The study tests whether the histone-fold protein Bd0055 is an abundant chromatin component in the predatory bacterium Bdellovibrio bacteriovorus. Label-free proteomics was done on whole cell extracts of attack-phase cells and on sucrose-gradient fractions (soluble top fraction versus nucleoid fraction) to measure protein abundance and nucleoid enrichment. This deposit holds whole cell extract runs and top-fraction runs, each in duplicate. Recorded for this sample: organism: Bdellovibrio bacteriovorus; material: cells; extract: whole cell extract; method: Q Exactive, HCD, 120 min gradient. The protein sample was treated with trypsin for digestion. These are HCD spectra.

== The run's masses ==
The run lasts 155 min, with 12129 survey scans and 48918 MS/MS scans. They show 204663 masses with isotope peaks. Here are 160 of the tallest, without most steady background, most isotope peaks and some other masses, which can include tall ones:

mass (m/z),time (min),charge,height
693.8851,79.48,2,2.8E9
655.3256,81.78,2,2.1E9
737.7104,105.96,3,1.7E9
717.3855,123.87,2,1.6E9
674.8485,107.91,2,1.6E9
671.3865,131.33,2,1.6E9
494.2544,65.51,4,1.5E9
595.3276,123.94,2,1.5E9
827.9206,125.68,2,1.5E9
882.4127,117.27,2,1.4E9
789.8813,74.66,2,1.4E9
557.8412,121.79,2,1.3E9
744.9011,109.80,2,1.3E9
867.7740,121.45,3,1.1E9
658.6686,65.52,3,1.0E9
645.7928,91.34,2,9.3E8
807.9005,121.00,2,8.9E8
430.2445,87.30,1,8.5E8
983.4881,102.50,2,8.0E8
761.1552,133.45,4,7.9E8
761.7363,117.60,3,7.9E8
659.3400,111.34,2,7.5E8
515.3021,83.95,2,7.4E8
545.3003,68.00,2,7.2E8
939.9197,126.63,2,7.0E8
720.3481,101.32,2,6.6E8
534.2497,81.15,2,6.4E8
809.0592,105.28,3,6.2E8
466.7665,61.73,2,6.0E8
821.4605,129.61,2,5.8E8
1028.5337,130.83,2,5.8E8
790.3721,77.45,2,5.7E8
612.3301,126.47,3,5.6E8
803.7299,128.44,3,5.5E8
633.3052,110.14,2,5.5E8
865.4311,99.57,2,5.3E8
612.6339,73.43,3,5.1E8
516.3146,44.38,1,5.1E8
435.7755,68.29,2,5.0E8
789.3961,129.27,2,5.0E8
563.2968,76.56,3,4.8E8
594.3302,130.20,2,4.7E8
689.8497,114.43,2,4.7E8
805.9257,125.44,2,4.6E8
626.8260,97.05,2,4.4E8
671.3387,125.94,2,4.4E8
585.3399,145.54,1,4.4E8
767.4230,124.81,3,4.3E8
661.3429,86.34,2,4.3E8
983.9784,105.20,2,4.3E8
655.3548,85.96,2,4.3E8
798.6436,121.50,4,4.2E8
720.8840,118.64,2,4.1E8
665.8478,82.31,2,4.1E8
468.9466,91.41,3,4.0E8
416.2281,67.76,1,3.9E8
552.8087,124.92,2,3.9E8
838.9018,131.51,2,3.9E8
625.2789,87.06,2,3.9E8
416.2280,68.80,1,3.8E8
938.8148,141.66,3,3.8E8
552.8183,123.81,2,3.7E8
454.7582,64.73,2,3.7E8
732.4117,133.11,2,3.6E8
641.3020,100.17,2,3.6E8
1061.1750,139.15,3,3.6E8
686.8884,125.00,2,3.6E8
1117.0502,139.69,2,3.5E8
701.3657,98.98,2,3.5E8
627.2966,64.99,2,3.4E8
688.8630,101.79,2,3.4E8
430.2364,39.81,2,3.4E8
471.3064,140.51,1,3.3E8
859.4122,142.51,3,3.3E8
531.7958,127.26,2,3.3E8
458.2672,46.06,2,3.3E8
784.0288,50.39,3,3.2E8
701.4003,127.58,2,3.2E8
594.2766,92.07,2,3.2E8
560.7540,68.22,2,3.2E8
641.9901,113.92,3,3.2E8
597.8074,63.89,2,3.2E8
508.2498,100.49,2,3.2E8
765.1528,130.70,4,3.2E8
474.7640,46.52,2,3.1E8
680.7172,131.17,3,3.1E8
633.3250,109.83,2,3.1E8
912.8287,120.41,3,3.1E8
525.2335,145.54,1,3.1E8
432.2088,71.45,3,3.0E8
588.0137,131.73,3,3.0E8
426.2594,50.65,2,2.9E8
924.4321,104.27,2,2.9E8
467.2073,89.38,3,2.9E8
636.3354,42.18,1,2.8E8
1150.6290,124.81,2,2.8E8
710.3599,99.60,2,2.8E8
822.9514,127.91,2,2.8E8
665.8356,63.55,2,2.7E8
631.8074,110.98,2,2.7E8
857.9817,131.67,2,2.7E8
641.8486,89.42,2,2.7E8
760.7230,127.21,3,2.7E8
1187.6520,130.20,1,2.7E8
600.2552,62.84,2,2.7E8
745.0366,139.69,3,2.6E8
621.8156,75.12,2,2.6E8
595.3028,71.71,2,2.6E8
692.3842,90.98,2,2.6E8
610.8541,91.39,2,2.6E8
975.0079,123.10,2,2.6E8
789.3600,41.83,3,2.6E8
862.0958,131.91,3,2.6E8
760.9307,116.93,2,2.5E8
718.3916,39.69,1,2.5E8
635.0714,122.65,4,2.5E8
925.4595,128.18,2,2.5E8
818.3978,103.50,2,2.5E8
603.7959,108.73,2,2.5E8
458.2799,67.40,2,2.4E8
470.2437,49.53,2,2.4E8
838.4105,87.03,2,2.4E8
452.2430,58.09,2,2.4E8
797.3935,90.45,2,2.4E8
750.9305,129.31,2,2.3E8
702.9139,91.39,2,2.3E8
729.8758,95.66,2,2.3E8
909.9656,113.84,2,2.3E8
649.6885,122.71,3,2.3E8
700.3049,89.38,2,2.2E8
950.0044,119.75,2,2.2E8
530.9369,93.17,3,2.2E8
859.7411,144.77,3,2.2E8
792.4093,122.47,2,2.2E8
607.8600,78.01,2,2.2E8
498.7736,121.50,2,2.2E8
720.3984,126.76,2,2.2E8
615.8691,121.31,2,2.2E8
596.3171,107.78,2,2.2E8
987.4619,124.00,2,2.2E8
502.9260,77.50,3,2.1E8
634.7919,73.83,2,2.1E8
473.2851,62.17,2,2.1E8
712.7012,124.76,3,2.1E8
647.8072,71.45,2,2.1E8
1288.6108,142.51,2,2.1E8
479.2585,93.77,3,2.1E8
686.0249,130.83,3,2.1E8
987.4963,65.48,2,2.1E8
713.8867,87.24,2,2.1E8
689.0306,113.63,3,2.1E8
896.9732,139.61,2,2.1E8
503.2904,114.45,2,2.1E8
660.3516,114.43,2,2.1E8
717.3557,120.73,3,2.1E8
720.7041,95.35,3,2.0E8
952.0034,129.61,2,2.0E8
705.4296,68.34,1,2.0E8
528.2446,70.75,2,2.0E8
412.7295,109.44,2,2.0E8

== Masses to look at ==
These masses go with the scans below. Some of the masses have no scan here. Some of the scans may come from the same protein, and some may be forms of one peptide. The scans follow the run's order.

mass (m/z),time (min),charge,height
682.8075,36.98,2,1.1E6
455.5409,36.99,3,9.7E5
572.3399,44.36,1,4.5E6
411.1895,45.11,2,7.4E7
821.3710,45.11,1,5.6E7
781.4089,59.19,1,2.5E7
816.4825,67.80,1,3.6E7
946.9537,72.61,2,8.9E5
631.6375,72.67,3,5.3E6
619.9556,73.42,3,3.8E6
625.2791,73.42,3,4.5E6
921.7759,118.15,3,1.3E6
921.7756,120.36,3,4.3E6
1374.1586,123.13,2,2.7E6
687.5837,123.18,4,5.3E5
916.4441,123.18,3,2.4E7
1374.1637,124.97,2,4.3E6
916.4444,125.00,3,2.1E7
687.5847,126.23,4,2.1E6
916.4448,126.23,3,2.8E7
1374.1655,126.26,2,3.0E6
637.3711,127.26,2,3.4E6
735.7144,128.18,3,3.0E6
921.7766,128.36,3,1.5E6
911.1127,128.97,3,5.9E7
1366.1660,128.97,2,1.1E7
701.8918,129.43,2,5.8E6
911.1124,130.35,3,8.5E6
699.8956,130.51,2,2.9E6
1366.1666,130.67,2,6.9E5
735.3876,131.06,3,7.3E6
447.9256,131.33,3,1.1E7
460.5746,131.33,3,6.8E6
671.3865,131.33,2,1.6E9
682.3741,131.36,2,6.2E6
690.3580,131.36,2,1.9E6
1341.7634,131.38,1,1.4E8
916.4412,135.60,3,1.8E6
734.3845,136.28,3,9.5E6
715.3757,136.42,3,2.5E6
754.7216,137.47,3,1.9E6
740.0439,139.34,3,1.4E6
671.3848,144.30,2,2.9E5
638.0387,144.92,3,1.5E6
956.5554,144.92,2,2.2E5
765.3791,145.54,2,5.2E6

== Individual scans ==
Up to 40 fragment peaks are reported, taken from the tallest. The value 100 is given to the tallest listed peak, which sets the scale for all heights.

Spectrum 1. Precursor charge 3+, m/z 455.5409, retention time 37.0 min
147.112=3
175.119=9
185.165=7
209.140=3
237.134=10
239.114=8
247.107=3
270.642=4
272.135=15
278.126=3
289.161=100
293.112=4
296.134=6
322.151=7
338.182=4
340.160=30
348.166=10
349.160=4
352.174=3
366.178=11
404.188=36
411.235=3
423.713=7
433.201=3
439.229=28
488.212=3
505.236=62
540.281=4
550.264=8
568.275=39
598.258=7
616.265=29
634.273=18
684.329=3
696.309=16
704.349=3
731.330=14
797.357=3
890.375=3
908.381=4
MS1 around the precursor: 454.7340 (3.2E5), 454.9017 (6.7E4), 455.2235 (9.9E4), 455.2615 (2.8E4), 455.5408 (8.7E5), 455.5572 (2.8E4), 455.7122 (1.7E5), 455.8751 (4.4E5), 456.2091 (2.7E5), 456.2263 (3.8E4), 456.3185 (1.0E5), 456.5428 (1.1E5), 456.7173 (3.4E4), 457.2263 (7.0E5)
Interpreted peaks: y1 175.119, int HV-CO 209.140, int HV 237.134, int TH 239.114, y2-NH3 272.135, y2 289.161, int EY 293.112, b3-H2O 322.151, int THV 338.182, b3 340.160, b6++ 366.178, y3 404.188, a4 411.235, b4 439.229, y4-NH3 488.212, y4 505.236, a5 540.281, b5-H2O 550.264, b5 568.275, y5-H2O 616.265, y5 634.273, b6 731.330, y7-H2O 908.381
Best match: TTHVEYETDNR
Probability correct: 99%
Other possibilities: -

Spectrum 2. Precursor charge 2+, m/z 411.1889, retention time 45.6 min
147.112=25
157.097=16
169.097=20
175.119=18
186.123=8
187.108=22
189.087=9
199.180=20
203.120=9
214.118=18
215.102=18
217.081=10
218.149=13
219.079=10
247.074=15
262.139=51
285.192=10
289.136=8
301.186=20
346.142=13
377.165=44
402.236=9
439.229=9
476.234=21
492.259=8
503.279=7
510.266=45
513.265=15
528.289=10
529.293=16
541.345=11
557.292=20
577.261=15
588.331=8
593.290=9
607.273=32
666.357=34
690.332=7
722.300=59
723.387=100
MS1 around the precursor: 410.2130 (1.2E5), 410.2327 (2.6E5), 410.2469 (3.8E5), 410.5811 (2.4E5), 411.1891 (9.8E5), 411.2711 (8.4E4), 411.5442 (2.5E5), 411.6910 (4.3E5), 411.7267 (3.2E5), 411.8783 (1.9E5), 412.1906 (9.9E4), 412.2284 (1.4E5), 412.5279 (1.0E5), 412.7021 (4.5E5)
Interpreted peaks: y1 147.112, a2 187.108, b2 215.102, y2 262.139, b3 346.142, y3 377.165, y4 476.234, y5 607.273, y6 722.300
Best match: VDMVDDK
Probability correct: 99%
Other possibilities: -
Probable co-eluting peptide: VGGVATYR [z=2] - b2 157.097, y1 175.119, b3 214.118, y3 439.229, y4 510.266, y6 666.357

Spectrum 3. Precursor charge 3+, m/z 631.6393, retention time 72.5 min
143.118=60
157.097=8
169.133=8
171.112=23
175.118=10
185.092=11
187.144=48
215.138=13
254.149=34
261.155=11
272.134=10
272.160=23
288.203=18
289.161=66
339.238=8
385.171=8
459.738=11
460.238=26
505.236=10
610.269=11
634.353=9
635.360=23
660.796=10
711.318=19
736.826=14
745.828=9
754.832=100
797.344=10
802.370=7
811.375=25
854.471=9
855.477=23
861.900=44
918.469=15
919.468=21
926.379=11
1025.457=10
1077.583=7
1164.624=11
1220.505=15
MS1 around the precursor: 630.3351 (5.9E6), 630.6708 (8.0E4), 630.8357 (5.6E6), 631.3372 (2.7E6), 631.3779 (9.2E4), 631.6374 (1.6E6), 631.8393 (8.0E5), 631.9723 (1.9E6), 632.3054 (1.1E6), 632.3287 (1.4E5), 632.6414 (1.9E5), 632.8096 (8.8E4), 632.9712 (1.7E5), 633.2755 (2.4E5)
Compared with scan 1, the neutral mass is about 528.30 Da heavier. Recurring here: that scan's y1, y2 and y4.
Interpreted peaks: a2 143.118, b2 171.112, y1 175.118, int IT-CO 187.144, int IT 215.138, b3-H2O 254.149, y2-NH3 272.134, b3 272.160, y2 289.161, y4 505.236, y9++ 610.269, y10++ 660.796, y11++ 711.318, y12-H2O++ 745.828, y12++ 754.832, y6 797.344, y13-H2O++ 802.370, y13++ 811.375, y14++ 861.900, y7 926.379, y8 1025.457
Best match: GITISTTH(cam)VEYETDNR
Probability correct: 90%
Other possibilities: -

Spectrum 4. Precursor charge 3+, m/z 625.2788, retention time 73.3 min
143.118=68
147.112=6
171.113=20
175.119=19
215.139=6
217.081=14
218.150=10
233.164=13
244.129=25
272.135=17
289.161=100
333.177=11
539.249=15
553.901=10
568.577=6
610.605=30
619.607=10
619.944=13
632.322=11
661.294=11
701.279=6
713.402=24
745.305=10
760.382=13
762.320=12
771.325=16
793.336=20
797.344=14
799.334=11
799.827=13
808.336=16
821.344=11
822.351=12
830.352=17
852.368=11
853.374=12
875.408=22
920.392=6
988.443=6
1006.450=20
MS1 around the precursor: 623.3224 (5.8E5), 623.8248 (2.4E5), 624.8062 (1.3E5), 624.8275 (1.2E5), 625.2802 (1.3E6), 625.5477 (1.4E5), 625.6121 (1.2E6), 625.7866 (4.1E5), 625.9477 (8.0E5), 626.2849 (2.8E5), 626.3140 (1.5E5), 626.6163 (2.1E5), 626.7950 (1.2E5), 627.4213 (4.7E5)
Interpreted peaks: a2 143.118, b2 171.113, y1 175.119, int IT 215.139, int TD 217.081, y2-NH3 272.135, y2 289.161, b10++ 539.249, y14+++ 568.577, precursor-NH3+++ 619.607, precursor-NH3+++ iso1 619.944, y12++ 745.305, b14++ 793.336, y6 797.344, y14++ 852.368
Best match: GITISTTHVEYETDNR and a calcium ion in place of two protons (+37.947 Da), position not fixed by the fragments
Probability correct: 40%
Other possibilities: -

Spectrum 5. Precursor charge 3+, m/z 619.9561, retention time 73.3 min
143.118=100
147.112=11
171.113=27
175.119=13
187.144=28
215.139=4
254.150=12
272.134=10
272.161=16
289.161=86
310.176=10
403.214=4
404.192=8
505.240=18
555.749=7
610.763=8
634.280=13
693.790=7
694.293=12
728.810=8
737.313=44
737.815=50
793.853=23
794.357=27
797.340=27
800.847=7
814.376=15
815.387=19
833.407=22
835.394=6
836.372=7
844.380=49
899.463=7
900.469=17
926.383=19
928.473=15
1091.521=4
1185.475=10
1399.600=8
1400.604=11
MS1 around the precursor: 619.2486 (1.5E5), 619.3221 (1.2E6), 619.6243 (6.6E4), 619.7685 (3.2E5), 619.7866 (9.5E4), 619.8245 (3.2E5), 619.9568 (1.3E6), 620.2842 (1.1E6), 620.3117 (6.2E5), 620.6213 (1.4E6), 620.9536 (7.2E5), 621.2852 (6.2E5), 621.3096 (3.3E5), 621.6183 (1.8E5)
Interpreted peaks: none made
Best match: no reliable match

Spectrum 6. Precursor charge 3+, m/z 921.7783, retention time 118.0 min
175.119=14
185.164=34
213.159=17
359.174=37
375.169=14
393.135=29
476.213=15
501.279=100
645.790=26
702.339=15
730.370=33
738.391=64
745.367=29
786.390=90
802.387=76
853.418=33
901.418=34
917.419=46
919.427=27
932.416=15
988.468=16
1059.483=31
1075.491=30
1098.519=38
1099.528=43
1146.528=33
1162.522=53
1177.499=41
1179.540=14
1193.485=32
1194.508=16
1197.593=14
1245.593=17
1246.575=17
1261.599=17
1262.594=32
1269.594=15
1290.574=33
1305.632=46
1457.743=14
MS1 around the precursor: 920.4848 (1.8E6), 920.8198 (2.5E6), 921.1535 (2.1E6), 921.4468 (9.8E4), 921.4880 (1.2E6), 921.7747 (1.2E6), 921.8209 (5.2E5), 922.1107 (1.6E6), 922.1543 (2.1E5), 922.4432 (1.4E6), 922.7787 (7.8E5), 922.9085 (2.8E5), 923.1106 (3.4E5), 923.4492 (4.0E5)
Interpreted peaks: y1 175.119, b3 375.169, b4 476.213, y4 501.279, y7-CH4SO 738.391, y6 745.367, y7 802.387, y8-CH4SO 853.418, y8 917.419, y9 988.468, y10 1075.491, y11-CH4SO 1098.519, y11-CH4SO iso1 1099.528, y11 1162.522, b12 1177.499, y12-CH4SO 1197.593, y12 1261.599, a13 1262.594, b13 1290.574
Best match: NM(ox)ITGAAQMDGAILVVSSADGPM(ox)PQTR
Probability correct: 55%
Other possibilities: NMITGAAQM(ox)DGAILVVSSADGPM(ox)PQTR (45%)

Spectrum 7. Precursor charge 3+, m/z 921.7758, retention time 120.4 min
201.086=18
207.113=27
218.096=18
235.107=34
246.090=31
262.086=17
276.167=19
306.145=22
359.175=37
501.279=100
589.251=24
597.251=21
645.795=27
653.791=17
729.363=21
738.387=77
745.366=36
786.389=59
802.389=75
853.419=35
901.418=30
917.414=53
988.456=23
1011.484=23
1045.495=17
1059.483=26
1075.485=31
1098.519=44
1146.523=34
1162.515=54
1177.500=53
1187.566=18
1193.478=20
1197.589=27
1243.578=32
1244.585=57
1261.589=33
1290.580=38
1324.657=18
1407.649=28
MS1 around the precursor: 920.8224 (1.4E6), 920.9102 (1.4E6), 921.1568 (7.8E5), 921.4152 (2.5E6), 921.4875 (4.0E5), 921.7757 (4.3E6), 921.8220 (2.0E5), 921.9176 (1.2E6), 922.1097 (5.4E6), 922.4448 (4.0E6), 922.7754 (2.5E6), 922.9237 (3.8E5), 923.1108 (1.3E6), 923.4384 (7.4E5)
Interpreted peaks: a2 218.096, b2 246.090, y2 276.167, b3 359.175, y4 501.279, y7-CH4SO 738.387, y6 745.366, y7 802.389, y8-CH4SO 853.419, y8 917.414, y9 988.456, y10-CH4SO 1011.484, y10 1075.485, y11-CH4SO 1098.519, y11 1162.515, b12 1177.500, y12-CH4SO 1197.589, y12-H2O 1243.578, y12 1261.589, b13 1290.580
Best match: NMITGAAQM(ox)DGAILVVSSADGPM(ox)PQTR
Probability correct: 95%
Other possibilities: -

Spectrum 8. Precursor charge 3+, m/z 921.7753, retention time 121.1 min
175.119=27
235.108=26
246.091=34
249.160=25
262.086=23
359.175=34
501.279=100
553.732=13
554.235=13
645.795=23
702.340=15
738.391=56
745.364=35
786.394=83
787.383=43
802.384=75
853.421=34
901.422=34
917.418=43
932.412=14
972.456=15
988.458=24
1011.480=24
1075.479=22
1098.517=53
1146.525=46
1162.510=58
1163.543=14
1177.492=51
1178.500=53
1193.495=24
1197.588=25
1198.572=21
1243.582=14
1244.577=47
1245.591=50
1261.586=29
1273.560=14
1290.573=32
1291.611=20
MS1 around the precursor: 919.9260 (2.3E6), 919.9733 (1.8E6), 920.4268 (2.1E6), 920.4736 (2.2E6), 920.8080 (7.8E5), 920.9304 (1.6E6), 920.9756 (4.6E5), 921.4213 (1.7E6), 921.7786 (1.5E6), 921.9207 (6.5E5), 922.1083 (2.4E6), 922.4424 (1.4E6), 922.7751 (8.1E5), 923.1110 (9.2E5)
The same precursor as scan 7. The peaks in common include scan 7's y4, y6, y7, y8, y9, y10, y11 and y12.
Interpreted peaks: y1 175.119, b2 246.091, b3 359.175, y4 501.279, y7-CH4SO 738.391, y6 745.364, b8 787.383, y7 802.384, y8-CH4SO 853.421, y8 917.418, y9 988.458, y10-CH4SO 1011.480, y10 1075.479, y11-CH4SO 1098.517, y11 1162.510, b12 1177.492, b12 iso1 1178.500, y12-CH4SO 1197.588, y12-H2O 1243.582, y12-NH3 1244.577, y12-NH3 iso1 1245.591, y12 1261.586, b13-NH3 1273.560, b13 1290.573
Best match: NMITGAAQM(ox)DGAILVVSSADGPM(ox)PQTR
Probability correct: 95%
Other possibilities: -

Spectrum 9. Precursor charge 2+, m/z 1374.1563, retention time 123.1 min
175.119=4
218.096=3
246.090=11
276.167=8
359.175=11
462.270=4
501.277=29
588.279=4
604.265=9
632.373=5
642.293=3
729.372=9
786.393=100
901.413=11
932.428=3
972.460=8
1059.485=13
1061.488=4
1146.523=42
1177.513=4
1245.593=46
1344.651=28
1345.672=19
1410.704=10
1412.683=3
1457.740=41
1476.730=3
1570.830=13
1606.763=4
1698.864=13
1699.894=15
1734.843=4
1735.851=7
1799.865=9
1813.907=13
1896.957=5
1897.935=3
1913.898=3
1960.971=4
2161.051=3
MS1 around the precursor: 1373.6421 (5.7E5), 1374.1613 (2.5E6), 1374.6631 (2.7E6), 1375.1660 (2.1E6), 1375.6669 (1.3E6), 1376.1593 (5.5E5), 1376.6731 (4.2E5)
Relative to scan 8, the neutral mass is about 16.01 Da lighter. Recurring here: that scan's b2, b3, b12, y1 and y4. Shifted by that mass: that scan's y6 to 729.372, y7 to 786.393, y8 to 901.413, y9 to 972.460, y10 to 1059.485.
Interpreted peaks: y1 175.119, a2 218.096, b2 246.090, y2 276.167, b3 359.175, y4 501.277, b6 588.279, b7-NH3 642.293, y6 729.372, y7 786.393, y8 901.413, y9 972.460, y10 1059.485, y11 1146.523, b12 1177.513, y12 1245.593, y13 1344.651, y14 1457.740, y15 1570.830, y17 1698.864, y18 1813.907, y19-CH4SO 1896.957, b20-CH4SO 1897.935, y19 1960.971
Best match: NMITGAAQM(ox)DGAILVVSSADGPMPQTR
Probability correct: 99%
Other possibilities: -

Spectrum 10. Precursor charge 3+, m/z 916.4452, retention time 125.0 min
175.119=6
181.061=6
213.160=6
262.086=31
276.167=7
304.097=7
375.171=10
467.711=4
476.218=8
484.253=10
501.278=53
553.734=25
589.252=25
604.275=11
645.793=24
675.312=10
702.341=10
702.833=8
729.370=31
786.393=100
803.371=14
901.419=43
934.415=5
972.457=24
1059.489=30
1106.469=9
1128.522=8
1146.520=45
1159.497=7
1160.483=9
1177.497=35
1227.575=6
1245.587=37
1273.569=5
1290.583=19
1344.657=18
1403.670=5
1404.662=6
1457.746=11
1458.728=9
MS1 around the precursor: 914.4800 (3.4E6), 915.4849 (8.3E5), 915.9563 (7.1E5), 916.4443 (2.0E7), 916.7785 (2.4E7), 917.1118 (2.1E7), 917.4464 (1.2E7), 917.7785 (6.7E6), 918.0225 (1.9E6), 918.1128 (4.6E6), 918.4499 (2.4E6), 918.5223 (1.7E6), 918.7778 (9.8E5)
The same neutral mass as scan 9, at another charge, but 2 min later. A modification may sit on another residue here, which would move the fragments between the two sites. Shared peaks include that scan's y7, y8, y9, y10, y11, y12, y13 and y14.
Interpreted peaks: y1 175.119, int LV 213.160, b2 262.086, y2 276.167, int MDG 304.097, b3 375.171, b4 476.218, y4-NH3 484.253, y4 501.278, b6 604.275, b7 675.312, y6 729.370, y7 786.393, b8 803.371, y8 901.419, b9 934.415, y9 972.457, y10 1059.489, b11 1106.469, y11 1146.520, b12-H2O 1159.497, b12 1177.497, y12-H2O 1227.575, y12 1245.587, b13 1290.583, y13 1344.657, b14 1403.670, b14 iso1 1404.662, y14 1457.746
Best match: NM(ox)ITGAAQMDGAILVVSSADGPMPQTR
Probability correct: 99%
Other possibilities: -

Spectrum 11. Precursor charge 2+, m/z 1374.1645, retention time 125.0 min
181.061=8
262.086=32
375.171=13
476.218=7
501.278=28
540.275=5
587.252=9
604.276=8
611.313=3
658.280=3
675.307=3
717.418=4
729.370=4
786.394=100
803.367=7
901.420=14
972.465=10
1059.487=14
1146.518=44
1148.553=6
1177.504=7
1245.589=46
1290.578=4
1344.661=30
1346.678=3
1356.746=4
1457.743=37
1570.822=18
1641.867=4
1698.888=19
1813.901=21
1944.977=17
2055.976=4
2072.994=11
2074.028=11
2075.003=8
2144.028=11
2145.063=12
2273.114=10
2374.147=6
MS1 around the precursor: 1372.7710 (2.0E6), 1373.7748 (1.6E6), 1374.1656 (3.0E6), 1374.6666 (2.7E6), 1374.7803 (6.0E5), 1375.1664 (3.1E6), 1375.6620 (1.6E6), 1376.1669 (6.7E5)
Same neutral mass as scan 10, at another charge and at about the same time. The peaks in common include scan 10's y7, y8, y9, y10, y11, y12, y13 and y14.
Interpreted peaks: b2 262.086, b3 375.171, b4 476.218, y4 501.278, b6-CH4SO 540.275, b6-NH3 587.252, b6 604.276, b7-CH4SO 611.313, b7-NH3 658.280, b7 675.307, y6 729.370, y7 786.394, b8 803.367, y8 901.420, y9 972.465, y10 1059.487, y11 1146.518, b12 1177.504, y12 1245.589, b13 1290.578, y13 1344.661, y14 1457.743, y15 1570.822, y16 1641.867, y17 1698.888, y18 1813.901, y19 1944.977, y20-NH3 2055.976, y20 2072.994, y21 2144.028
Best match: NM(ox)ITGAAQMDGAILVVSSADGPMPQTR
Probability correct: 99%
Other possibilities: -

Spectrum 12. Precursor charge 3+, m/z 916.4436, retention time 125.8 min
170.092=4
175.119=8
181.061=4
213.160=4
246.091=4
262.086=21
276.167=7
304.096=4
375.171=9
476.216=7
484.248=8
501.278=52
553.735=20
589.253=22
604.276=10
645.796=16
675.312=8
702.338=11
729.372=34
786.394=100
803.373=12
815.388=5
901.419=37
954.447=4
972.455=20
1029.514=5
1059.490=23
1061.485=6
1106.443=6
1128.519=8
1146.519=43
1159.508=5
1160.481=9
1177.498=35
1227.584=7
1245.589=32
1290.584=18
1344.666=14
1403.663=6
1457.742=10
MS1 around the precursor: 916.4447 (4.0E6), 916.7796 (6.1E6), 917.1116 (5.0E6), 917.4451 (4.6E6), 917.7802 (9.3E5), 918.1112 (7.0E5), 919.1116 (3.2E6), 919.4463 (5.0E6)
Same precursor as scan 10. The peaks in common include that scan's y7, y8, y9, y10, y11, y12, y13 and y14.
Interpreted peaks: y1 175.119, int LV 213.160, b2 262.086, y2 276.167, int MDG 304.096, b3 375.171, b4 476.216, y4-NH3 484.248, y4 501.278, b6 604.276, b7 675.312, y6 729.372, y7 786.394, b8 803.373, y8 901.419, y9-H2O 954.447, y9 972.455, y10 1059.490, y11-H2O 1128.519, y11 1146.519, b12-NH3 1160.481, b12 1177.498, y12-H2O 1227.584, y12 1245.589, b13 1290.584, y13 1344.666, b14 1403.663, y14 1457.742
Best match: NM(ox)ITGAAQMDGAILVVSSADGPMPQTR
Probability correct: 99%
Other possibilities: -

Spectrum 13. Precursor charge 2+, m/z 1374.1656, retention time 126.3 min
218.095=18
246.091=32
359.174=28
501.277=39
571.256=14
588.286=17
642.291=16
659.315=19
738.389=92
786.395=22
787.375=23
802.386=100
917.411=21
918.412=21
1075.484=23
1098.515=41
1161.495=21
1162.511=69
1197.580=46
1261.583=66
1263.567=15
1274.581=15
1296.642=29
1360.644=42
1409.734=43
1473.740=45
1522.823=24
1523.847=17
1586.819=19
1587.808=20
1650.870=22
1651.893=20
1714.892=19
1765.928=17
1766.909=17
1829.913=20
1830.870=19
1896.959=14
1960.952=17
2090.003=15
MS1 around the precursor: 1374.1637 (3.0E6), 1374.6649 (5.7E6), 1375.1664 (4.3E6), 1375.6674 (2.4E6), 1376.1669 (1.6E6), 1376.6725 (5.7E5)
Same precursor as scan 9, but 3 min later. A modification may sit on another residue here, which would move the fragments between the two sites. The peaks in common include that scan's b2, b3, b6, y4 and y19.
Interpreted peaks: a2 218.095, b2 246.091, b3 359.174, y4 501.277, b6-NH3 571.256, b6 588.286, b7-NH3 642.291, b7 659.315, y7-CH4SO 738.389, b8 787.375, y7 802.386, y8 917.411, b9 918.412, y10 1075.484, y11-CH4SO 1098.515, b12 1161.495, y11 1162.511, y12-CH4SO 1197.580, y12 1261.583, b13 1274.581, y13 1360.644, y14-CH4SO 1409.734, y14 1473.740, y15-CH4SO 1522.823, y15 1586.819, y17-CH4SO 1650.870, y17 1714.892, y18 1829.913, y19 1960.952
Best match: NMITGAAQMDGAILVVSSADGPM(ox)PQTR
Probability correct: 99%
Other possibilities: -

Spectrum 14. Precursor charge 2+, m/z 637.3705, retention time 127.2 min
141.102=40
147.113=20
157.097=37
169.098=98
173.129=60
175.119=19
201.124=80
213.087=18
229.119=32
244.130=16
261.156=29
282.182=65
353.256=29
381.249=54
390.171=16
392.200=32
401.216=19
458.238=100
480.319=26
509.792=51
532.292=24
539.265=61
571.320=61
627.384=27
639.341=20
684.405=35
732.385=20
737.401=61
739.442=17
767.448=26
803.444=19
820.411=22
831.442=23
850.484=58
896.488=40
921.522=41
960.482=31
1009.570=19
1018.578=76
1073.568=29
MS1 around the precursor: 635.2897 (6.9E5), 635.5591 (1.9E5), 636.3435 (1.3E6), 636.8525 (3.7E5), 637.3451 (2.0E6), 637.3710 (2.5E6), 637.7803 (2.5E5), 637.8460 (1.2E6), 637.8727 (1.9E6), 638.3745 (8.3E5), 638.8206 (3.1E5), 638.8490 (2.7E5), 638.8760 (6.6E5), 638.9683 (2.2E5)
Interpreted peaks: y1 147.113, b2 157.097, y2-NH3 244.130, y2 261.156, int PAL 282.182, int VPAL 381.249, y3 392.200, int PALVV 480.319, y9++ 509.792, y4 539.265, int PALVVF 627.384, y6 737.401, y7 850.484, y8 921.522, y9 1018.578
Best match: VGVPALVVFMNK
Probability correct: 99%
Other possibilities: -

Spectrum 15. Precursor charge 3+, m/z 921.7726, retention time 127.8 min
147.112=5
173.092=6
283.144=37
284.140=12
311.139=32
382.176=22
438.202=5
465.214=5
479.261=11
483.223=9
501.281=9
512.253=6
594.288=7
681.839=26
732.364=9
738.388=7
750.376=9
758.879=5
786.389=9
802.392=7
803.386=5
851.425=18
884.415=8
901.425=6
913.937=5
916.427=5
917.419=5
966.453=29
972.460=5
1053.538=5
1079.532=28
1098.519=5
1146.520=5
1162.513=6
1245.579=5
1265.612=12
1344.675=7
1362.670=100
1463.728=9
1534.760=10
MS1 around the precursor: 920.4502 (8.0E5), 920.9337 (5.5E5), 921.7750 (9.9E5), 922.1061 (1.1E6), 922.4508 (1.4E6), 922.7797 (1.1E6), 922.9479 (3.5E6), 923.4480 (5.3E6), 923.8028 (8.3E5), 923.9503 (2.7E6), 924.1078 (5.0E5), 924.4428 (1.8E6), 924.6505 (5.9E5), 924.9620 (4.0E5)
Compared with scan 11, the neutral mass is about 15.98 Da heavier. Shared peaks include scan 11's y4, y7, y8, y9, y11, y12 and y13.
Interpreted peaks: y4 501.281, y7 786.389, b8 803.386, y8 901.425, y9 972.460, y11 1146.520, y12 1245.579, y13 1344.675
Best match: NM(ox)ITGAAQM(ox)DGAILVVSSADGPMPQTR
Probability correct: 90%
Other possibilities: -

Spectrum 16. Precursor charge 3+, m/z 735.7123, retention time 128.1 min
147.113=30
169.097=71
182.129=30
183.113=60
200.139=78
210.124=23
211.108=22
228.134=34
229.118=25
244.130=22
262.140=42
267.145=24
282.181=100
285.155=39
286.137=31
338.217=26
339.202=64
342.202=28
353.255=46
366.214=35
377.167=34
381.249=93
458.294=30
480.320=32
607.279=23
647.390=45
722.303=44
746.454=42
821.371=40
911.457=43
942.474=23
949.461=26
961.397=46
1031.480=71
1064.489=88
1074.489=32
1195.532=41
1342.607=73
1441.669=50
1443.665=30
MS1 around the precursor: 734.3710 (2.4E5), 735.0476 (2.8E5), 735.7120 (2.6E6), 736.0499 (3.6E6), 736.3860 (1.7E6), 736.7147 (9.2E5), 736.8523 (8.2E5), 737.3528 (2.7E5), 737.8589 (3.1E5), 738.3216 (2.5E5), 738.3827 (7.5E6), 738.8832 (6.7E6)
Against scan 2, this peptide measures about 1383.75 Da heavier. Recurring here: scan 2's y1, y2, y3, y5 and y6.
Interpreted peaks: y1 147.113, int PA 169.097, a2 200.139, b2-H2O 210.124, b2-NH3 211.108, b2 228.134, y2-H2O 244.130, y2 262.140, b3-H2O 267.145, int PAL 282.181, b3 285.155, b4-H2O 366.214, y3 377.167, int VPAL 381.249, int PALVV 480.320, y5 607.279, b7-H2O 647.390, y6 722.303, b8-H2O 746.454, y7 821.371, y16++ 911.457, y8 949.461, y9 1064.489, y10 1195.532, y11 1342.607, y12 1441.669
Best match: QVGVPALVVFMN(deam)KVDMVDDK
Probability correct: 99%
Other possibilities: -

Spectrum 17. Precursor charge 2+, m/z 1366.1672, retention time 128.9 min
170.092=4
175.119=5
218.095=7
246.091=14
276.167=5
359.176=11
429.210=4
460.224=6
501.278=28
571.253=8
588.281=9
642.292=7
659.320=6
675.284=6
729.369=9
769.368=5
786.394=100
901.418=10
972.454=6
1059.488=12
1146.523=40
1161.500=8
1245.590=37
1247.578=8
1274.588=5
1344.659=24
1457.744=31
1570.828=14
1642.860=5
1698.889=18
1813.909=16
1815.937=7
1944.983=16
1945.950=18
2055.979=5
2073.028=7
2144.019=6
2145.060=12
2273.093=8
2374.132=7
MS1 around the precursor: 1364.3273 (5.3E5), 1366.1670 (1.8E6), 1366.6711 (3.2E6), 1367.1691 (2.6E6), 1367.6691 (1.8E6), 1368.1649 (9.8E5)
Against scan 9, this peptide measures about 15.98 Da lighter. Recurring here: that scan's y10, y11, y12, y13, y14, y15, y17 and y18.
Interpreted peaks: y1 175.119, a2 218.095, b2 246.091, y2 276.167, b3 359.176, b4 460.224, y4 501.278, b6-NH3 571.253, b6 588.281, b7-NH3 642.292, b7 659.320, y6 729.369, b8-H2O 769.368, y7 786.394, y8 901.418, y9 972.454, y10 1059.488, y11 1146.523, b12 1161.500, y12 1245.590, b13 1274.588, y13 1344.659, y14 1457.744, y15 1570.828, y17 1698.889, y18 1813.909, b20 1945.950, y20-NH3 2055.979, y20 2073.028
Best match: NMITGAAQMDGAILVVSSADGPMPQTR
Probability correct: 99%
Other possibilities: -

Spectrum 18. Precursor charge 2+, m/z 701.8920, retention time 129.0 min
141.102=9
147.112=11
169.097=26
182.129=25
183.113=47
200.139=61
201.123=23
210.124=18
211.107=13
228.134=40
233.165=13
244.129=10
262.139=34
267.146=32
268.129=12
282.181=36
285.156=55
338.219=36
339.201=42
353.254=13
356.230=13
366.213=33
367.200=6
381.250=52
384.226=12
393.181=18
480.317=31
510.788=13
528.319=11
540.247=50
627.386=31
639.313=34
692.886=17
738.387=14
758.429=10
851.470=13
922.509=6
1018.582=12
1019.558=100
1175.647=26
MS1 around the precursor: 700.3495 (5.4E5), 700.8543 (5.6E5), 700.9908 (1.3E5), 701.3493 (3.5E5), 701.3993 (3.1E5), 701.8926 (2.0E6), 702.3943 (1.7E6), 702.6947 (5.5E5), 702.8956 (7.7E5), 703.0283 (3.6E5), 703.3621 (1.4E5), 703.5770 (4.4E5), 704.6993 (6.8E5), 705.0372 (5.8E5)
Relative to scan 16, this peptide measures about 802.35 Da lighter. Shared peaks include scan 16's b2, b3 and y1. Moved by the same mass: that scan's y9 to 262.139 (y2 here), y10 to 393.181 (y3 here), y12 to 639.313 (y5 here).
Interpreted peaks: int PA-CO 141.102, y1 147.112, int PA 169.097, a2 200.139, b2-H2O 210.124, b2-NH3 211.107, b2 228.134, y2-H2O 244.129, y2 262.139, b3-H2O 267.146, b3-NH3 268.129, int PAL 282.181, b3 285.156, a4 356.230, b4-H2O 366.213, b4-NH3 367.200, int VPAL 381.250, b4 384.226, y3 393.181, int PALVV 480.317, y4 540.247, int PALVVF 627.386, y5 639.313, precursor-H2O++ 692.886, y6 738.387, y7 851.470, y8 922.509, y9 1019.558, y11 1175.647
Best match: QVGVPALVVFMN(deam)K
Probability correct: 99%
Other possibilities: -

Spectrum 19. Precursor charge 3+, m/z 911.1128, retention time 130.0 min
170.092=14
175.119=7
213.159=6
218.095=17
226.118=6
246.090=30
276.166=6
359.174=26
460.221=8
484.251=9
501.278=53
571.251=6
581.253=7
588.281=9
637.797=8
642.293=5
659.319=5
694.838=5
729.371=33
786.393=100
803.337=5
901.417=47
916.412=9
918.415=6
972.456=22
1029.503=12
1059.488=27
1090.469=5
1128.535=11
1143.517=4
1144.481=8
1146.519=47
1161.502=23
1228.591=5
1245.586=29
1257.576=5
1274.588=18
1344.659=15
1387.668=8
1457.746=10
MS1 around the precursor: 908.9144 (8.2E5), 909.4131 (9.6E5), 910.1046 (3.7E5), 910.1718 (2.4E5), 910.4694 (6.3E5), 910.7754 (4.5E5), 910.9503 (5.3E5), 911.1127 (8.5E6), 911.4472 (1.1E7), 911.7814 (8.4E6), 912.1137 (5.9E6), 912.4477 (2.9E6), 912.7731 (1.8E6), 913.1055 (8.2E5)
The same neutral mass as scan 17, in a different charge state. Shared peaks include scan 17's y7, y8, y9, y10, y11, y12, y13 and y14.
Interpreted peaks: y1 175.119, int LV 213.159, a2 218.095, int PQ 226.118, b2 246.090, y2 276.166, b3 359.174, b4 460.221, y4-NH3 484.251, y4 501.278, b6-NH3 571.251, b6 588.281, b7-NH3 642.293, b7 659.319, y6 729.371, y7 786.393, y8 901.417, b9 918.415, y9 972.456, y10 1059.488, b11 1090.469, b12-NH3 1144.481, y11 1146.519, b12 1161.502, y12 1245.586, b13 1274.588, y13 1344.659, b14 1387.668, y14 1457.746
Best match: NMITGAAQMDGAILVVSSADGPMPQTR
Probability correct: 99%
Other possibilities: -

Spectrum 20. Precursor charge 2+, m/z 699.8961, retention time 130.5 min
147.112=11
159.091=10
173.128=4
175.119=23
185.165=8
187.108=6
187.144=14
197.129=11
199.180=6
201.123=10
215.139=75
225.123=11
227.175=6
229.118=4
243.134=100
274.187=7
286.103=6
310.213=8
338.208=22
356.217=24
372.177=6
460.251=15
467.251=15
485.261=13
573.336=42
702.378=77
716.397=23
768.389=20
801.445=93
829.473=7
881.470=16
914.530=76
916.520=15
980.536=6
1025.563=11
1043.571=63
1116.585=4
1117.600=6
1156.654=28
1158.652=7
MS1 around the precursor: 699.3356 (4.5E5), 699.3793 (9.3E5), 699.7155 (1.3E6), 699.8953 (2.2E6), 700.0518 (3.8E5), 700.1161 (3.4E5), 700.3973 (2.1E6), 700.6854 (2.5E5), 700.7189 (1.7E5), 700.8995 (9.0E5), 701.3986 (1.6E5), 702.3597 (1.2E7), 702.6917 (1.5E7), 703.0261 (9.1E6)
Interpreted peaks: y1 175.119, int LL-CO 199.180, int VE-CO 201.123, a2 215.139, b2-H2O 225.123, int LL 227.175, int VE 229.118, b2 243.134, y2 274.187, b3-H2O 338.208, b3 356.217, y3 460.251, b4-H2O 467.251, b4 485.261, y4 573.336, y5 702.378, y6 801.445, y7 914.530, y8-H2O 1025.563, y8 1043.571, y9 1156.654
Best match: ELLELVELE(cam)VR
Probability correct: 90%
Other possibilities: -

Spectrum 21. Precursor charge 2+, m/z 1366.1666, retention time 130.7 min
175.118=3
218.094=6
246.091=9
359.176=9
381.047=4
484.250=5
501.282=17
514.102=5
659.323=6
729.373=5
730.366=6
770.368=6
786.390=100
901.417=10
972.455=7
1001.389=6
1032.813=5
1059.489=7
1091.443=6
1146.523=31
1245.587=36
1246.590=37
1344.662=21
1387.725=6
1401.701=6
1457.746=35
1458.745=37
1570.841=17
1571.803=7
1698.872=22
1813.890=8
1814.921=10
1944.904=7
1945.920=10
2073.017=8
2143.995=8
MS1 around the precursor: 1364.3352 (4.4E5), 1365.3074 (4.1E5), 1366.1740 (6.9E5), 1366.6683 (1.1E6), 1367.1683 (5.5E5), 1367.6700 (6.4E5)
The same precursor as scan 17, but 2 min later. Recurring here: scan 17's y11, y12, y13, y14, y15, y17, y18 and y20.
Interpreted peaks: y1 175.118, a2 218.094, b2 246.091, b3 359.176, y4-NH3 484.250, y4 501.282, b7 659.323, y6 729.373, y7 786.390, y8 901.417, y9 972.455, y10 1059.489, y11 1146.523, y12 1245.587, y12 iso1 1246.590, y13 1344.662, y14 1457.746, y14 iso1 1458.745, y15 1570.841, y17 1698.872, y18 1813.890, b20 1945.920, y20 2073.017
Best match: NMITGAAQMDGAILVVSSADGPMPQTR
Probability correct: 99%
Other possibilities: -

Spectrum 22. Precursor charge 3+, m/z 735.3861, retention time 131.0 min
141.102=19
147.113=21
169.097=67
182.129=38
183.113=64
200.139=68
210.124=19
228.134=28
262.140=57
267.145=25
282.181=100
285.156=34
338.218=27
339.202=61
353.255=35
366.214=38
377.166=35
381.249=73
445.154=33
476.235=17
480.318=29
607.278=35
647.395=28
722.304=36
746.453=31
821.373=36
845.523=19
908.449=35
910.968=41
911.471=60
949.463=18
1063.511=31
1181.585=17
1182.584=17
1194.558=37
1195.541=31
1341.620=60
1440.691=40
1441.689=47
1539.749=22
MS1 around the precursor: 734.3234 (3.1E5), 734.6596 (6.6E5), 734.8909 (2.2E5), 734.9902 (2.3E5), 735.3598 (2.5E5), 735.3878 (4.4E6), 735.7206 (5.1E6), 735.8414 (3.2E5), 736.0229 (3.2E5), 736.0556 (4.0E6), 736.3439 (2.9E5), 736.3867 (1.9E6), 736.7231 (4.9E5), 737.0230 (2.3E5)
Compared with scan 16, this peptide measures about 0.98 Da lighter. Recurring here: that scan's b3, y1, y2, y3, y5, y6, y7 and y8. Moved by the same mass, divided by the ion's charge: that scan's y9 to 1063.511, y10 to 1194.558, y11 to 1341.620, y12 to 1440.691, y16++ to 910.968.
Interpreted peaks: int PA-CO 141.102, y1 147.113, int PA 169.097, a2 200.139, b2-H2O 210.124, b2 228.134, y2 262.140, b3-H2O 267.145, int PAL 282.181, b3 285.156, b4-H2O 366.214, y3 377.166, int VPAL 381.249, y4 476.235, int PALVV 480.318, y5 607.278, b7-H2O 647.395, y6 722.304, b8-H2O 746.453, y7 821.373, b9-H2O 845.523, y16++ 910.968, y16++ iso1 911.471, y8 949.463, y9 1063.511, y10 1194.558, y11 1341.620, y12 1440.691, y12 iso1 1441.689, y13 1539.749
Best match: QVGVPALVVFMNKVDMVDDK
Probability correct: 99%
Other possibilities: -

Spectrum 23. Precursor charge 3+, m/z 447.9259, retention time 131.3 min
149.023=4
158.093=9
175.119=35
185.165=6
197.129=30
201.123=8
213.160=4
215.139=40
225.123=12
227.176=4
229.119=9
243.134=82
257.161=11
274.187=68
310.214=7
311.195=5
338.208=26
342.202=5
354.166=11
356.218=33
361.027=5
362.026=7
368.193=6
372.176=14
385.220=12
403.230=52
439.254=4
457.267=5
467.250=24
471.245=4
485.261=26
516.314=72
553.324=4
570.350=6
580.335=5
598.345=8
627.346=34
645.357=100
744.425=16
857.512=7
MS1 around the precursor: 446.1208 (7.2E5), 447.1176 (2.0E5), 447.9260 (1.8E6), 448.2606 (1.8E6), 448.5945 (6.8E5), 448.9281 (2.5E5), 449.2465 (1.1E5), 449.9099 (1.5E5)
Against scan 20, the neutral mass is about 57.02 Da lighter. The peaks in common include that scan's b2, b3, b4, y1 and y2. Moved by the same mass: that scan's y3 to 403.230, y4 to 516.314, y5 to 645.357, y6 to 744.425, y7 to 857.512.
Interpreted peaks: y1-NH3 158.093, y1 175.119, int LV-CO 185.165, int VE-CO 201.123, int LV 213.160, a2 215.139, b2-H2O 225.123, int LL 227.176, int VE 229.119, b2 243.134, y2-NH3 257.161, y2 274.187, b3-H2O 338.208, int ELV 342.202, int ELE-H2O 354.166, b3 356.218, int ELE 372.176, y3-H2O 385.220, y3 403.230, a4 457.267, b4-H2O 467.250, int ELVE 471.245, b4 485.261, y4 516.314, a5 570.350, b5-H2O 580.335, b5 598.345, y5-H2O 627.346, y5 645.357, y6 744.425, y7 857.512
Best match: ELLELVELEVR
Probability correct: 99%
Other possibilities: -

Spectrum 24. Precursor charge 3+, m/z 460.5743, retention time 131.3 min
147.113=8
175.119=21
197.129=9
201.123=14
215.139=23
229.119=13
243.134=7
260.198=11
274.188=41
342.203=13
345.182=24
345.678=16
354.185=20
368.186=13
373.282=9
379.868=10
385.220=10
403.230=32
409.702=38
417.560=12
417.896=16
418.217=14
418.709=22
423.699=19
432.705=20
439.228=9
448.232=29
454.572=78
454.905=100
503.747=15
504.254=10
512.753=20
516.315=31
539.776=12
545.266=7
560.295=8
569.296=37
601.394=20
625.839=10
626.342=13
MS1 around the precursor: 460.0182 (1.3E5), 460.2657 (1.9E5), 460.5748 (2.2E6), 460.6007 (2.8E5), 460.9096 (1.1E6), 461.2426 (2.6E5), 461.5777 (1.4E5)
Relative to scan 20, the neutral mass is about 19.08 Da lighter. Recurring here: scan 20's b2, y1 and y2.
Interpreted peaks: y1 175.119, int VE-CO 201.123, a2 215.139, int VE 229.119, b2 243.134, y2 274.188, int LVE 342.203, y9+++ 379.868, y3-H2O 385.220, y3 403.230, y10+++ 417.560, y10+++ iso1 417.896, precursor-H2O+++ 454.572, precursor-H2O+++ iso1 454.905, y8-H2O++ 503.747, y8++ 512.753, y4 516.315, y9-H2O++ 560.295, y9++ 569.296, y10++ 625.839, y10++ iso1 626.342
Best match: ELLELVELEVR, carrying a calcium ion in place of two protons (+37.947 Da) at an undetermined site
Probability correct: 90%
Other possibilities: -

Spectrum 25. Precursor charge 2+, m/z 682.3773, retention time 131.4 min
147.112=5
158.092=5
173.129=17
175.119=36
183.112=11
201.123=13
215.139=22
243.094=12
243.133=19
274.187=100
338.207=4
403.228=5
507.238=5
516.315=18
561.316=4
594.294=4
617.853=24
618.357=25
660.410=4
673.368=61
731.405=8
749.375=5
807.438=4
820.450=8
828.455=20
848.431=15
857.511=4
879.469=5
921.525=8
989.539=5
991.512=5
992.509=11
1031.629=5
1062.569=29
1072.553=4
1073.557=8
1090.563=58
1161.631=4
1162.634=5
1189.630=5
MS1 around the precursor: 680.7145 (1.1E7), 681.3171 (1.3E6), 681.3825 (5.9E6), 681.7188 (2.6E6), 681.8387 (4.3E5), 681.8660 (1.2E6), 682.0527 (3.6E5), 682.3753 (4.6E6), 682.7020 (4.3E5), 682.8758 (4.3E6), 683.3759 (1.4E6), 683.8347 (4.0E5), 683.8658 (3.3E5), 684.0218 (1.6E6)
Compared with scan 23, the neutral mass is about 21.98 Da heavier. Recurring here: that scan's b2, y1, y2, y3, y4 and y7. Shifted by that mass: that scan's b4 to 507.238.
Interpreted peaks: y1-NH3 158.092, y1 175.119, a2 215.139, b2 243.133, y2 274.187, b3-H2O 338.207, y3 403.228, b4 507.238, y4 516.315, y9++ 561.316, y10++ 617.853, y10++ iso1 618.357, precursor-H2O++ 673.368, b7 848.431, y7 857.511, y8-NH3 991.512, a9 1062.569, b9-H2O 1072.553, b9 1090.563, a10 1161.631, a10 iso1 1162.634, b10 1189.630
Best match: ELLELVELEVR plus a sodium ion in place of a proton (+21.982 Da), site not determined
Probability correct: 90%
Other possibilities: -

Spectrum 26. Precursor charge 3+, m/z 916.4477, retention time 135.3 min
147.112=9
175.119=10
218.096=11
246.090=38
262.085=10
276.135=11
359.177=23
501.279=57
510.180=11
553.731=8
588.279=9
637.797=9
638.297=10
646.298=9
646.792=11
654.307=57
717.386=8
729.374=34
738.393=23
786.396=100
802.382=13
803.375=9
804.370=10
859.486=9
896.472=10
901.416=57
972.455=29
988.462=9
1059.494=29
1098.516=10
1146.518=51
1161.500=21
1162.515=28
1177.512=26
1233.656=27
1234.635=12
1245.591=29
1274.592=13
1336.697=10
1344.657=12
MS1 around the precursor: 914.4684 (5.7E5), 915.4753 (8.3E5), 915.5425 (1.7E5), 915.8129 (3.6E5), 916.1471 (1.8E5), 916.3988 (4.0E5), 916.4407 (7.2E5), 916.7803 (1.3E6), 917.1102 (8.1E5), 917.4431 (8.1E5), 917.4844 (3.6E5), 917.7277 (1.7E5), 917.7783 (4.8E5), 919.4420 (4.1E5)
Same neutral mass as scan 13, in a different charge state, but 9 min later. A modification may sit on another residue here, which would move the fragments between the two sites. Shared peaks include that scan's b2, b3, b6 and y4.
Interpreted peaks: y1 175.119, a2 218.096, b2 246.090, b3 359.177, y4 501.279, b6 588.279, y6 729.374, y7 786.396, y8 901.416, y9 972.455, y10 1059.494, y11 1146.518, b12 1177.512, y12 1245.591, y13 1344.657
Best match: NMITGAAQM(ox)DGAILVVSSADGPMPQTR
Probability correct: 98%
Other possibilities: -

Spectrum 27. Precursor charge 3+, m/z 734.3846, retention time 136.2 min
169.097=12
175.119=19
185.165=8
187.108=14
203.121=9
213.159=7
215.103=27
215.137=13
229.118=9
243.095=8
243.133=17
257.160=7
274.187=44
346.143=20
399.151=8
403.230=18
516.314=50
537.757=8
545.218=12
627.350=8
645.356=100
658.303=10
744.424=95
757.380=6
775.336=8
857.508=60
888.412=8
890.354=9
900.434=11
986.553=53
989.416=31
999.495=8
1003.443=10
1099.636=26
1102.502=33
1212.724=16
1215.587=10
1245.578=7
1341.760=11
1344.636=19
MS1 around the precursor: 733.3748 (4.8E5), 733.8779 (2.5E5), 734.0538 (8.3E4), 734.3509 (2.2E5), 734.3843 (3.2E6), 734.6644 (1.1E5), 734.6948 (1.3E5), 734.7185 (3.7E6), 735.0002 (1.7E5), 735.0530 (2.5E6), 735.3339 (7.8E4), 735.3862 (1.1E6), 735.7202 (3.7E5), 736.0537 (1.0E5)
Compared with scan 23, the neutral mass is about 859.38 Da heavier. Recurring here: that scan's y1, y2, y3, y4, y5, y6 and y7. Moved by the same mass: that scan's b2 to 1102.502 (b9 here), b3 to 1215.587 (b10 here), b4 to 1344.636 (b11 here).
Interpreted peaks: y1 175.119, int LV-CO 185.165, a2 187.108, int LV 213.159, b2 215.103, int EL-CO 215.137, int VE 229.118, int EL 243.133, y2-NH3 257.160, y2 274.187, b3 346.143, y3 403.230, y4 516.314, int DDK(cam)E 545.218, y5-H2O 627.350, y5 645.356, y6 744.424, y7 857.508, y8 986.553, b8 989.416, y9 1099.636, b9 1102.502, y10 1212.724, b10 1215.587, y11 1341.760, b11 1344.636
Best match: VDMVDDK(cam)ELLELVELEVR
Probability correct: 70%
Other possibilities: -

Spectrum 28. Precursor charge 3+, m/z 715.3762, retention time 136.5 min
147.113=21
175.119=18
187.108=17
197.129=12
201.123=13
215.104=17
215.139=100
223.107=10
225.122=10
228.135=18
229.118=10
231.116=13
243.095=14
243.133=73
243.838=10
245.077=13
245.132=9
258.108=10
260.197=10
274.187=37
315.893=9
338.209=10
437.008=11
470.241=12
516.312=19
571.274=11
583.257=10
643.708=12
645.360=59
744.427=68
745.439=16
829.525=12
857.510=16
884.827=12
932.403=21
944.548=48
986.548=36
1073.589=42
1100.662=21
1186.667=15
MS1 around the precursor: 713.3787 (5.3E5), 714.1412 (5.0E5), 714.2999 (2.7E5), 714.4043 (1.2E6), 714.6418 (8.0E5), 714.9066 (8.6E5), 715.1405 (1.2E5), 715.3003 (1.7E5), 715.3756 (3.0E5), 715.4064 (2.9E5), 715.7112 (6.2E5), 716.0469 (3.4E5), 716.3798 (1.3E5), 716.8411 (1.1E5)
Relative to scan 23, this peptide measures about 802.35 Da heavier. The peaks in common include scan 23's y1, y2, y4, y5, y6 and y7.
Interpreted peaks: y1 175.119, a2 187.108, b2 215.104, y2 274.187, y4 516.312, b10-NH3++ 571.274, y5 645.360, y6 744.427, y7 857.510, b8 932.403, y8 986.548
Best match: VDMVDDKELLELVELEVR
Probability correct: 99%
Other possibilities: -

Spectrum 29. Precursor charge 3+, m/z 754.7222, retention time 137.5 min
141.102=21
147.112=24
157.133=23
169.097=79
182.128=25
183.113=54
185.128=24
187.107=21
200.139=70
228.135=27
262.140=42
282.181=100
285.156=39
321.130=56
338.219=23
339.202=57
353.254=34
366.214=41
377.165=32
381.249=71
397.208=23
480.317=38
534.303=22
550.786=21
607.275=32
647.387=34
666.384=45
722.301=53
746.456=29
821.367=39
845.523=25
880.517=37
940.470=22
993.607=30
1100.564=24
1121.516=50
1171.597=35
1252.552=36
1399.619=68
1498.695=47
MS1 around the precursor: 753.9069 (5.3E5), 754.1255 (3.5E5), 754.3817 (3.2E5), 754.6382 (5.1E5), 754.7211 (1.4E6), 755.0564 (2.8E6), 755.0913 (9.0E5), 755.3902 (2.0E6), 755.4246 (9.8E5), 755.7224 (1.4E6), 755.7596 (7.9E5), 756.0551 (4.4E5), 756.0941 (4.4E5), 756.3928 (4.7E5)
Against scan 22, this peptide measures about 58.01 Da heavier. Shared peaks include that scan's b2, b3, y1, y2, y3, y5, y6 and y7. Shifted by that mass: scan 22's y9 to 1121.516, y10 to 1252.552, y11 to 1399.619, y12 to 1498.695.
Interpreted peaks: int PA-CO 141.102, y1 147.112, int AL-CO 157.133, int PA 169.097, int AL 185.128, a2 200.139, b2 228.135, y2 262.140, int PAL 282.181, b3 285.156, b4-H2O 366.214, y3 377.165, int VPAL 381.249, int PALVV 480.317, b6-H2O 534.303, y5 607.275, b7-H2O 647.387, y6 722.301, b8-H2O 746.456, y7 821.367, b9-H2O 845.523, y9 1121.516, y10 1252.552, y11 1399.619, y12 1498.695
Best match: QVGVPALVVFMNK(cm)VDMVDDK
Probability correct: 75%
Other possibilities: -

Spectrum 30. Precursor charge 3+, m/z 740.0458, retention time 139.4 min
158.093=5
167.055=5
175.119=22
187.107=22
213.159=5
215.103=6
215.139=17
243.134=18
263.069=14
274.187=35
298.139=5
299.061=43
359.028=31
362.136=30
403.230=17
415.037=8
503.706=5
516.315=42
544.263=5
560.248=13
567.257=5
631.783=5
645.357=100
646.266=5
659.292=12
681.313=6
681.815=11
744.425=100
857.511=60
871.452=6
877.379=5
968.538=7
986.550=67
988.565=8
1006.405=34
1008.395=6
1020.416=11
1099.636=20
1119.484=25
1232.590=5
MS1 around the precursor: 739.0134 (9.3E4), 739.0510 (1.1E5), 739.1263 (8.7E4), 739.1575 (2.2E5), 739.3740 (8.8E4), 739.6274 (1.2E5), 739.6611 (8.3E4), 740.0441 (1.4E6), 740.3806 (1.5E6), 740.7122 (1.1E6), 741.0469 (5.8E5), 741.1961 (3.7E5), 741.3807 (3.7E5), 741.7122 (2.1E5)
Relative to scan 28, the neutral mass is about 74.01 Da heavier. Shared peaks include scan 28's b2, y1, y2, y4, y5, y6, y7 and y8. Shifted by that mass: that scan's b8 to 1006.405.
Interpreted peaks: y1-NH3 158.093, y1 175.119, a2 187.107, int LV 213.159, b2 215.103, int EL-CO 215.139, int EL 243.134, int DM(ox) 263.069, y2 274.187, b3-CH4SO 298.139, b3 362.136, y3 403.230, b8++ 503.706, y4 516.315, int DK(cm)EL 544.263, b9++ 560.248, y5 645.357, b11++ 681.313, y6 744.425, y7 857.511, y8-H2O 968.538, y8 986.550, b8 1006.405, y9 1099.636, b9 1119.484
Best match: VDM(ox)VDDK(cm)ELLELVELEVR
Probability correct: 70%
Other possibilities: -

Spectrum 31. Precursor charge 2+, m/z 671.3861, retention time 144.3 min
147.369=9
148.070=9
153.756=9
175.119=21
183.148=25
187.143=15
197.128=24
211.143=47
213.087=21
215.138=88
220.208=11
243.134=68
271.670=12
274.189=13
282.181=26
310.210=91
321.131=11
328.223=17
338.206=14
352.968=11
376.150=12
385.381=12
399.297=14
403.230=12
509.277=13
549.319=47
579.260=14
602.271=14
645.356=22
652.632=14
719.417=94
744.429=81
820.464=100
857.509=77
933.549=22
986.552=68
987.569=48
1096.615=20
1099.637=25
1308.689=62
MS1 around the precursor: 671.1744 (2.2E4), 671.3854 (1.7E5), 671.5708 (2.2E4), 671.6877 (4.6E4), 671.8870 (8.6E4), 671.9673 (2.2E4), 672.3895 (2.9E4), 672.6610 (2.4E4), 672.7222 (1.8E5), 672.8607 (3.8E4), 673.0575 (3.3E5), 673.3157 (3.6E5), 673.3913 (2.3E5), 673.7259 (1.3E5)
The same neutral mass as scan 23, in a different charge state, but 13 min later. Shared peaks include that scan's b2, y1, y2, y3, y5, y6 and y7.
Interpreted peaks: y1 175.119, a2 215.138, b2 243.134, y2 274.189, a3 328.223, b3-H2O 338.206, y3 403.230, y5 645.356, y6 744.429, y7 857.509, y8 986.552, y9 1099.637
Best match: ELLELVELEVR
Probability correct: 99%
Other possibilities: -

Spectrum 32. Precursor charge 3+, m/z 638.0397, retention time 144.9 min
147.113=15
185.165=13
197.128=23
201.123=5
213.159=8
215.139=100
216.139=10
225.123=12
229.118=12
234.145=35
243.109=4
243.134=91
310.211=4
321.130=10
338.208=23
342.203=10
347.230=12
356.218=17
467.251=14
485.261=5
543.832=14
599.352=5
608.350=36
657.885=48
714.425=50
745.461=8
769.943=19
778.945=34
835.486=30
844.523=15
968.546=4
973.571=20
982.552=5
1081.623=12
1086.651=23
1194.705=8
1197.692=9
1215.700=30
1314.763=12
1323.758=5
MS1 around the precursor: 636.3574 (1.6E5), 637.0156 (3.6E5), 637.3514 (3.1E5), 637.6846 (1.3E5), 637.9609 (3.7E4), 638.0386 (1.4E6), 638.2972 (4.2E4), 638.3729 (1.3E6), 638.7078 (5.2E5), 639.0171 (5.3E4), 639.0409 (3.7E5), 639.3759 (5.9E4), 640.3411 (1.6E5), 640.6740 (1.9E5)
Against scan 20, the neutral mass is about 513.32 Da heavier. Recurring here: scan 20's b2, b3 and b4. Shifted by that mass: scan 20's y3 to 973.571 (y8 here), y4 to 1086.651 (y9 here), y5 to 1215.700 (y10 here), y6 to 1314.763 (y11 here).
Interpreted peaks: y1 147.113, int LV-CO 185.165, int LS 201.123, int LV 213.159, a2 215.139, b2-H2O 225.123, int VE 229.118, y2 234.145, b2 243.134, b3-H2O 338.208, int ELV 342.203, y3 347.230, b3 356.218, b4-H2O 467.251, b4 485.261, y9++ 543.832, y10-H2O++ 599.352, y10++ 608.350, y11++ 657.885, y12++ 714.425, y6 745.461, y13-H2O++ 769.943, y13++ 778.945, y14++ 835.486, y7 844.523, y8 973.571, y9 1086.651, y10-H2O 1197.692, y10 1215.700, y11 1314.763, b11 1323.758
Best match: ELLELVELEVRELLSK
Probability correct: 99%
Other possibilities: -

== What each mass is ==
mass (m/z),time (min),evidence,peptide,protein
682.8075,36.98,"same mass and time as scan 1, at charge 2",TTHVEYETDNR,tuf
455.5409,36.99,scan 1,TTHVEYETDNR,tuf
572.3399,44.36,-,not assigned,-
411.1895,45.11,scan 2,VDMVDDK,tuf
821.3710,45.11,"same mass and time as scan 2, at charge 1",VDMVDDK,tuf
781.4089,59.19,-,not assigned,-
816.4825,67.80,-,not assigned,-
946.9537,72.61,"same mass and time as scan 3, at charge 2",GITISTTH(cam)VEYETDNR,tuf
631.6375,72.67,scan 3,GITISTTH(cam)VEYETDNR,tuf
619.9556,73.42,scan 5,not assigned,-
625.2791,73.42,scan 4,GITISTTHVEYETDNR with a calcium ion in place of two protons (+37.947 Da) (unlocalised) (only a guess),"tuf, if the peptide is right"
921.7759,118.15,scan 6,NM(ox)ITGAAQMDGAILVVSSADGPM(ox)PQTR (site uncertain),tuf
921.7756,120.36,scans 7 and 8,NMITGAAQM(ox)DGAILVVSSADGPM(ox)PQTR,tuf
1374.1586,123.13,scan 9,NMITGAAQM(ox)DGAILVVSSADGPMPQTR,tuf
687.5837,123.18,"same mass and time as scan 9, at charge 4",NMITGAAQM(ox)DGAILVVSSADGPMPQTR,tuf
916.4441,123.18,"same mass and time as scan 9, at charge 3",NMITGAAQM(ox)DGAILVVSSADGPMPQTR,tuf
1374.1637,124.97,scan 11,NM(ox)ITGAAQMDGAILVVSSADGPMPQTR,tuf
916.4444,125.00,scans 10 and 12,NM(ox)ITGAAQMDGAILVVSSADGPMPQTR,tuf
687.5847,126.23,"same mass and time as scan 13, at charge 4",NMITGAAQMDGAILVVSSADGPM(ox)PQTR,tuf
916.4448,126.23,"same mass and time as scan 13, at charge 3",NMITGAAQMDGAILVVSSADGPM(ox)PQTR,tuf
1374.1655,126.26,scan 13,NMITGAAQMDGAILVVSSADGPM(ox)PQTR,tuf
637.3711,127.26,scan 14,VGVPALVVFMNK,tuf
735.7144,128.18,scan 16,QVGVPALVVFMN(deam)KVDMVDDK,tuf
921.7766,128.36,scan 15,NM(ox)ITGAAQM(ox)DGAILVVSSADGPMPQTR,tuf
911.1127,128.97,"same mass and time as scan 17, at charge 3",NMITGAAQMDGAILVVSSADGPMPQTR,tuf
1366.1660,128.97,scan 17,NMITGAAQMDGAILVVSSADGPMPQTR,tuf
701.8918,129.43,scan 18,QVGVPALVVFMN(deam)K,tuf
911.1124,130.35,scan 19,NMITGAAQMDGAILVVSSADGPMPQTR,tuf
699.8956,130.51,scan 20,ELLELVELE(cam)VR,tuf
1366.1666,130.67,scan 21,NMITGAAQMDGAILVVSSADGPMPQTR,tuf
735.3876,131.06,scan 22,QVGVPALVVFMNKVDMVDDK,tuf
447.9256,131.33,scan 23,ELLELVELEVR,tuf
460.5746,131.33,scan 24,"ELLELVELEVR and a calcium ion in place of two protons (+37.947 Da), position not fixed by the fragments",tuf
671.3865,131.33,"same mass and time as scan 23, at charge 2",ELLELVELEVR,tuf
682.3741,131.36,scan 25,ELLELVELEVR + a sodium ion in place of a proton (+21.982 Da) (site open),tuf
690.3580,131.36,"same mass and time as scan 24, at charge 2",ELLELVELEVR with a calcium ion in place of two protons (+37.947 Da) (unlocalised),tuf
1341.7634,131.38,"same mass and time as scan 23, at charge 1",ELLELVELEVR,tuf
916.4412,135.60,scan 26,NMITGAAQM(ox)DGAILVVSSADGPMPQTR,tuf
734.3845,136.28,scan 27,VDMVDDK(cam)ELLELVELEVR (uncertain),"tuf, if the peptide is right"
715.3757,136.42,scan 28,VDMVDDKELLELVELEVR,tuf
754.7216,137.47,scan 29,QVGVPALVVFMNK(cm)VDMVDDK (uncertain),"tuf, if the peptide is right"
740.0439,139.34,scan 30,VDM(ox)VDDK(cm)ELLELVELEVR (uncertain),"tuf, if the peptide is right"
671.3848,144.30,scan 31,ELLELVELEVR,tuf
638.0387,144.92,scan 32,ELLELVELEVRELLSK,tuf
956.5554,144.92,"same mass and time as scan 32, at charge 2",ELLELVELEVRELLSK,tuf
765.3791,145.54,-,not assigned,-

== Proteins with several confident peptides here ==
- Scans 1, 2, 3, 6, 7, 8, 9, 10, 11, 12, 13, 14, 15, 16, 17, 18, 19, 20, 21, 22, 23, 24, 25, 26, 28, 31 and 32: 10 peptides of Elongation factor Tu (tuf, Q6MJ00). These scans cover residues 60-75, 91-117 and 125-160 of its 396 residues. Scans 4, 27, 29 and 30 may belong here too.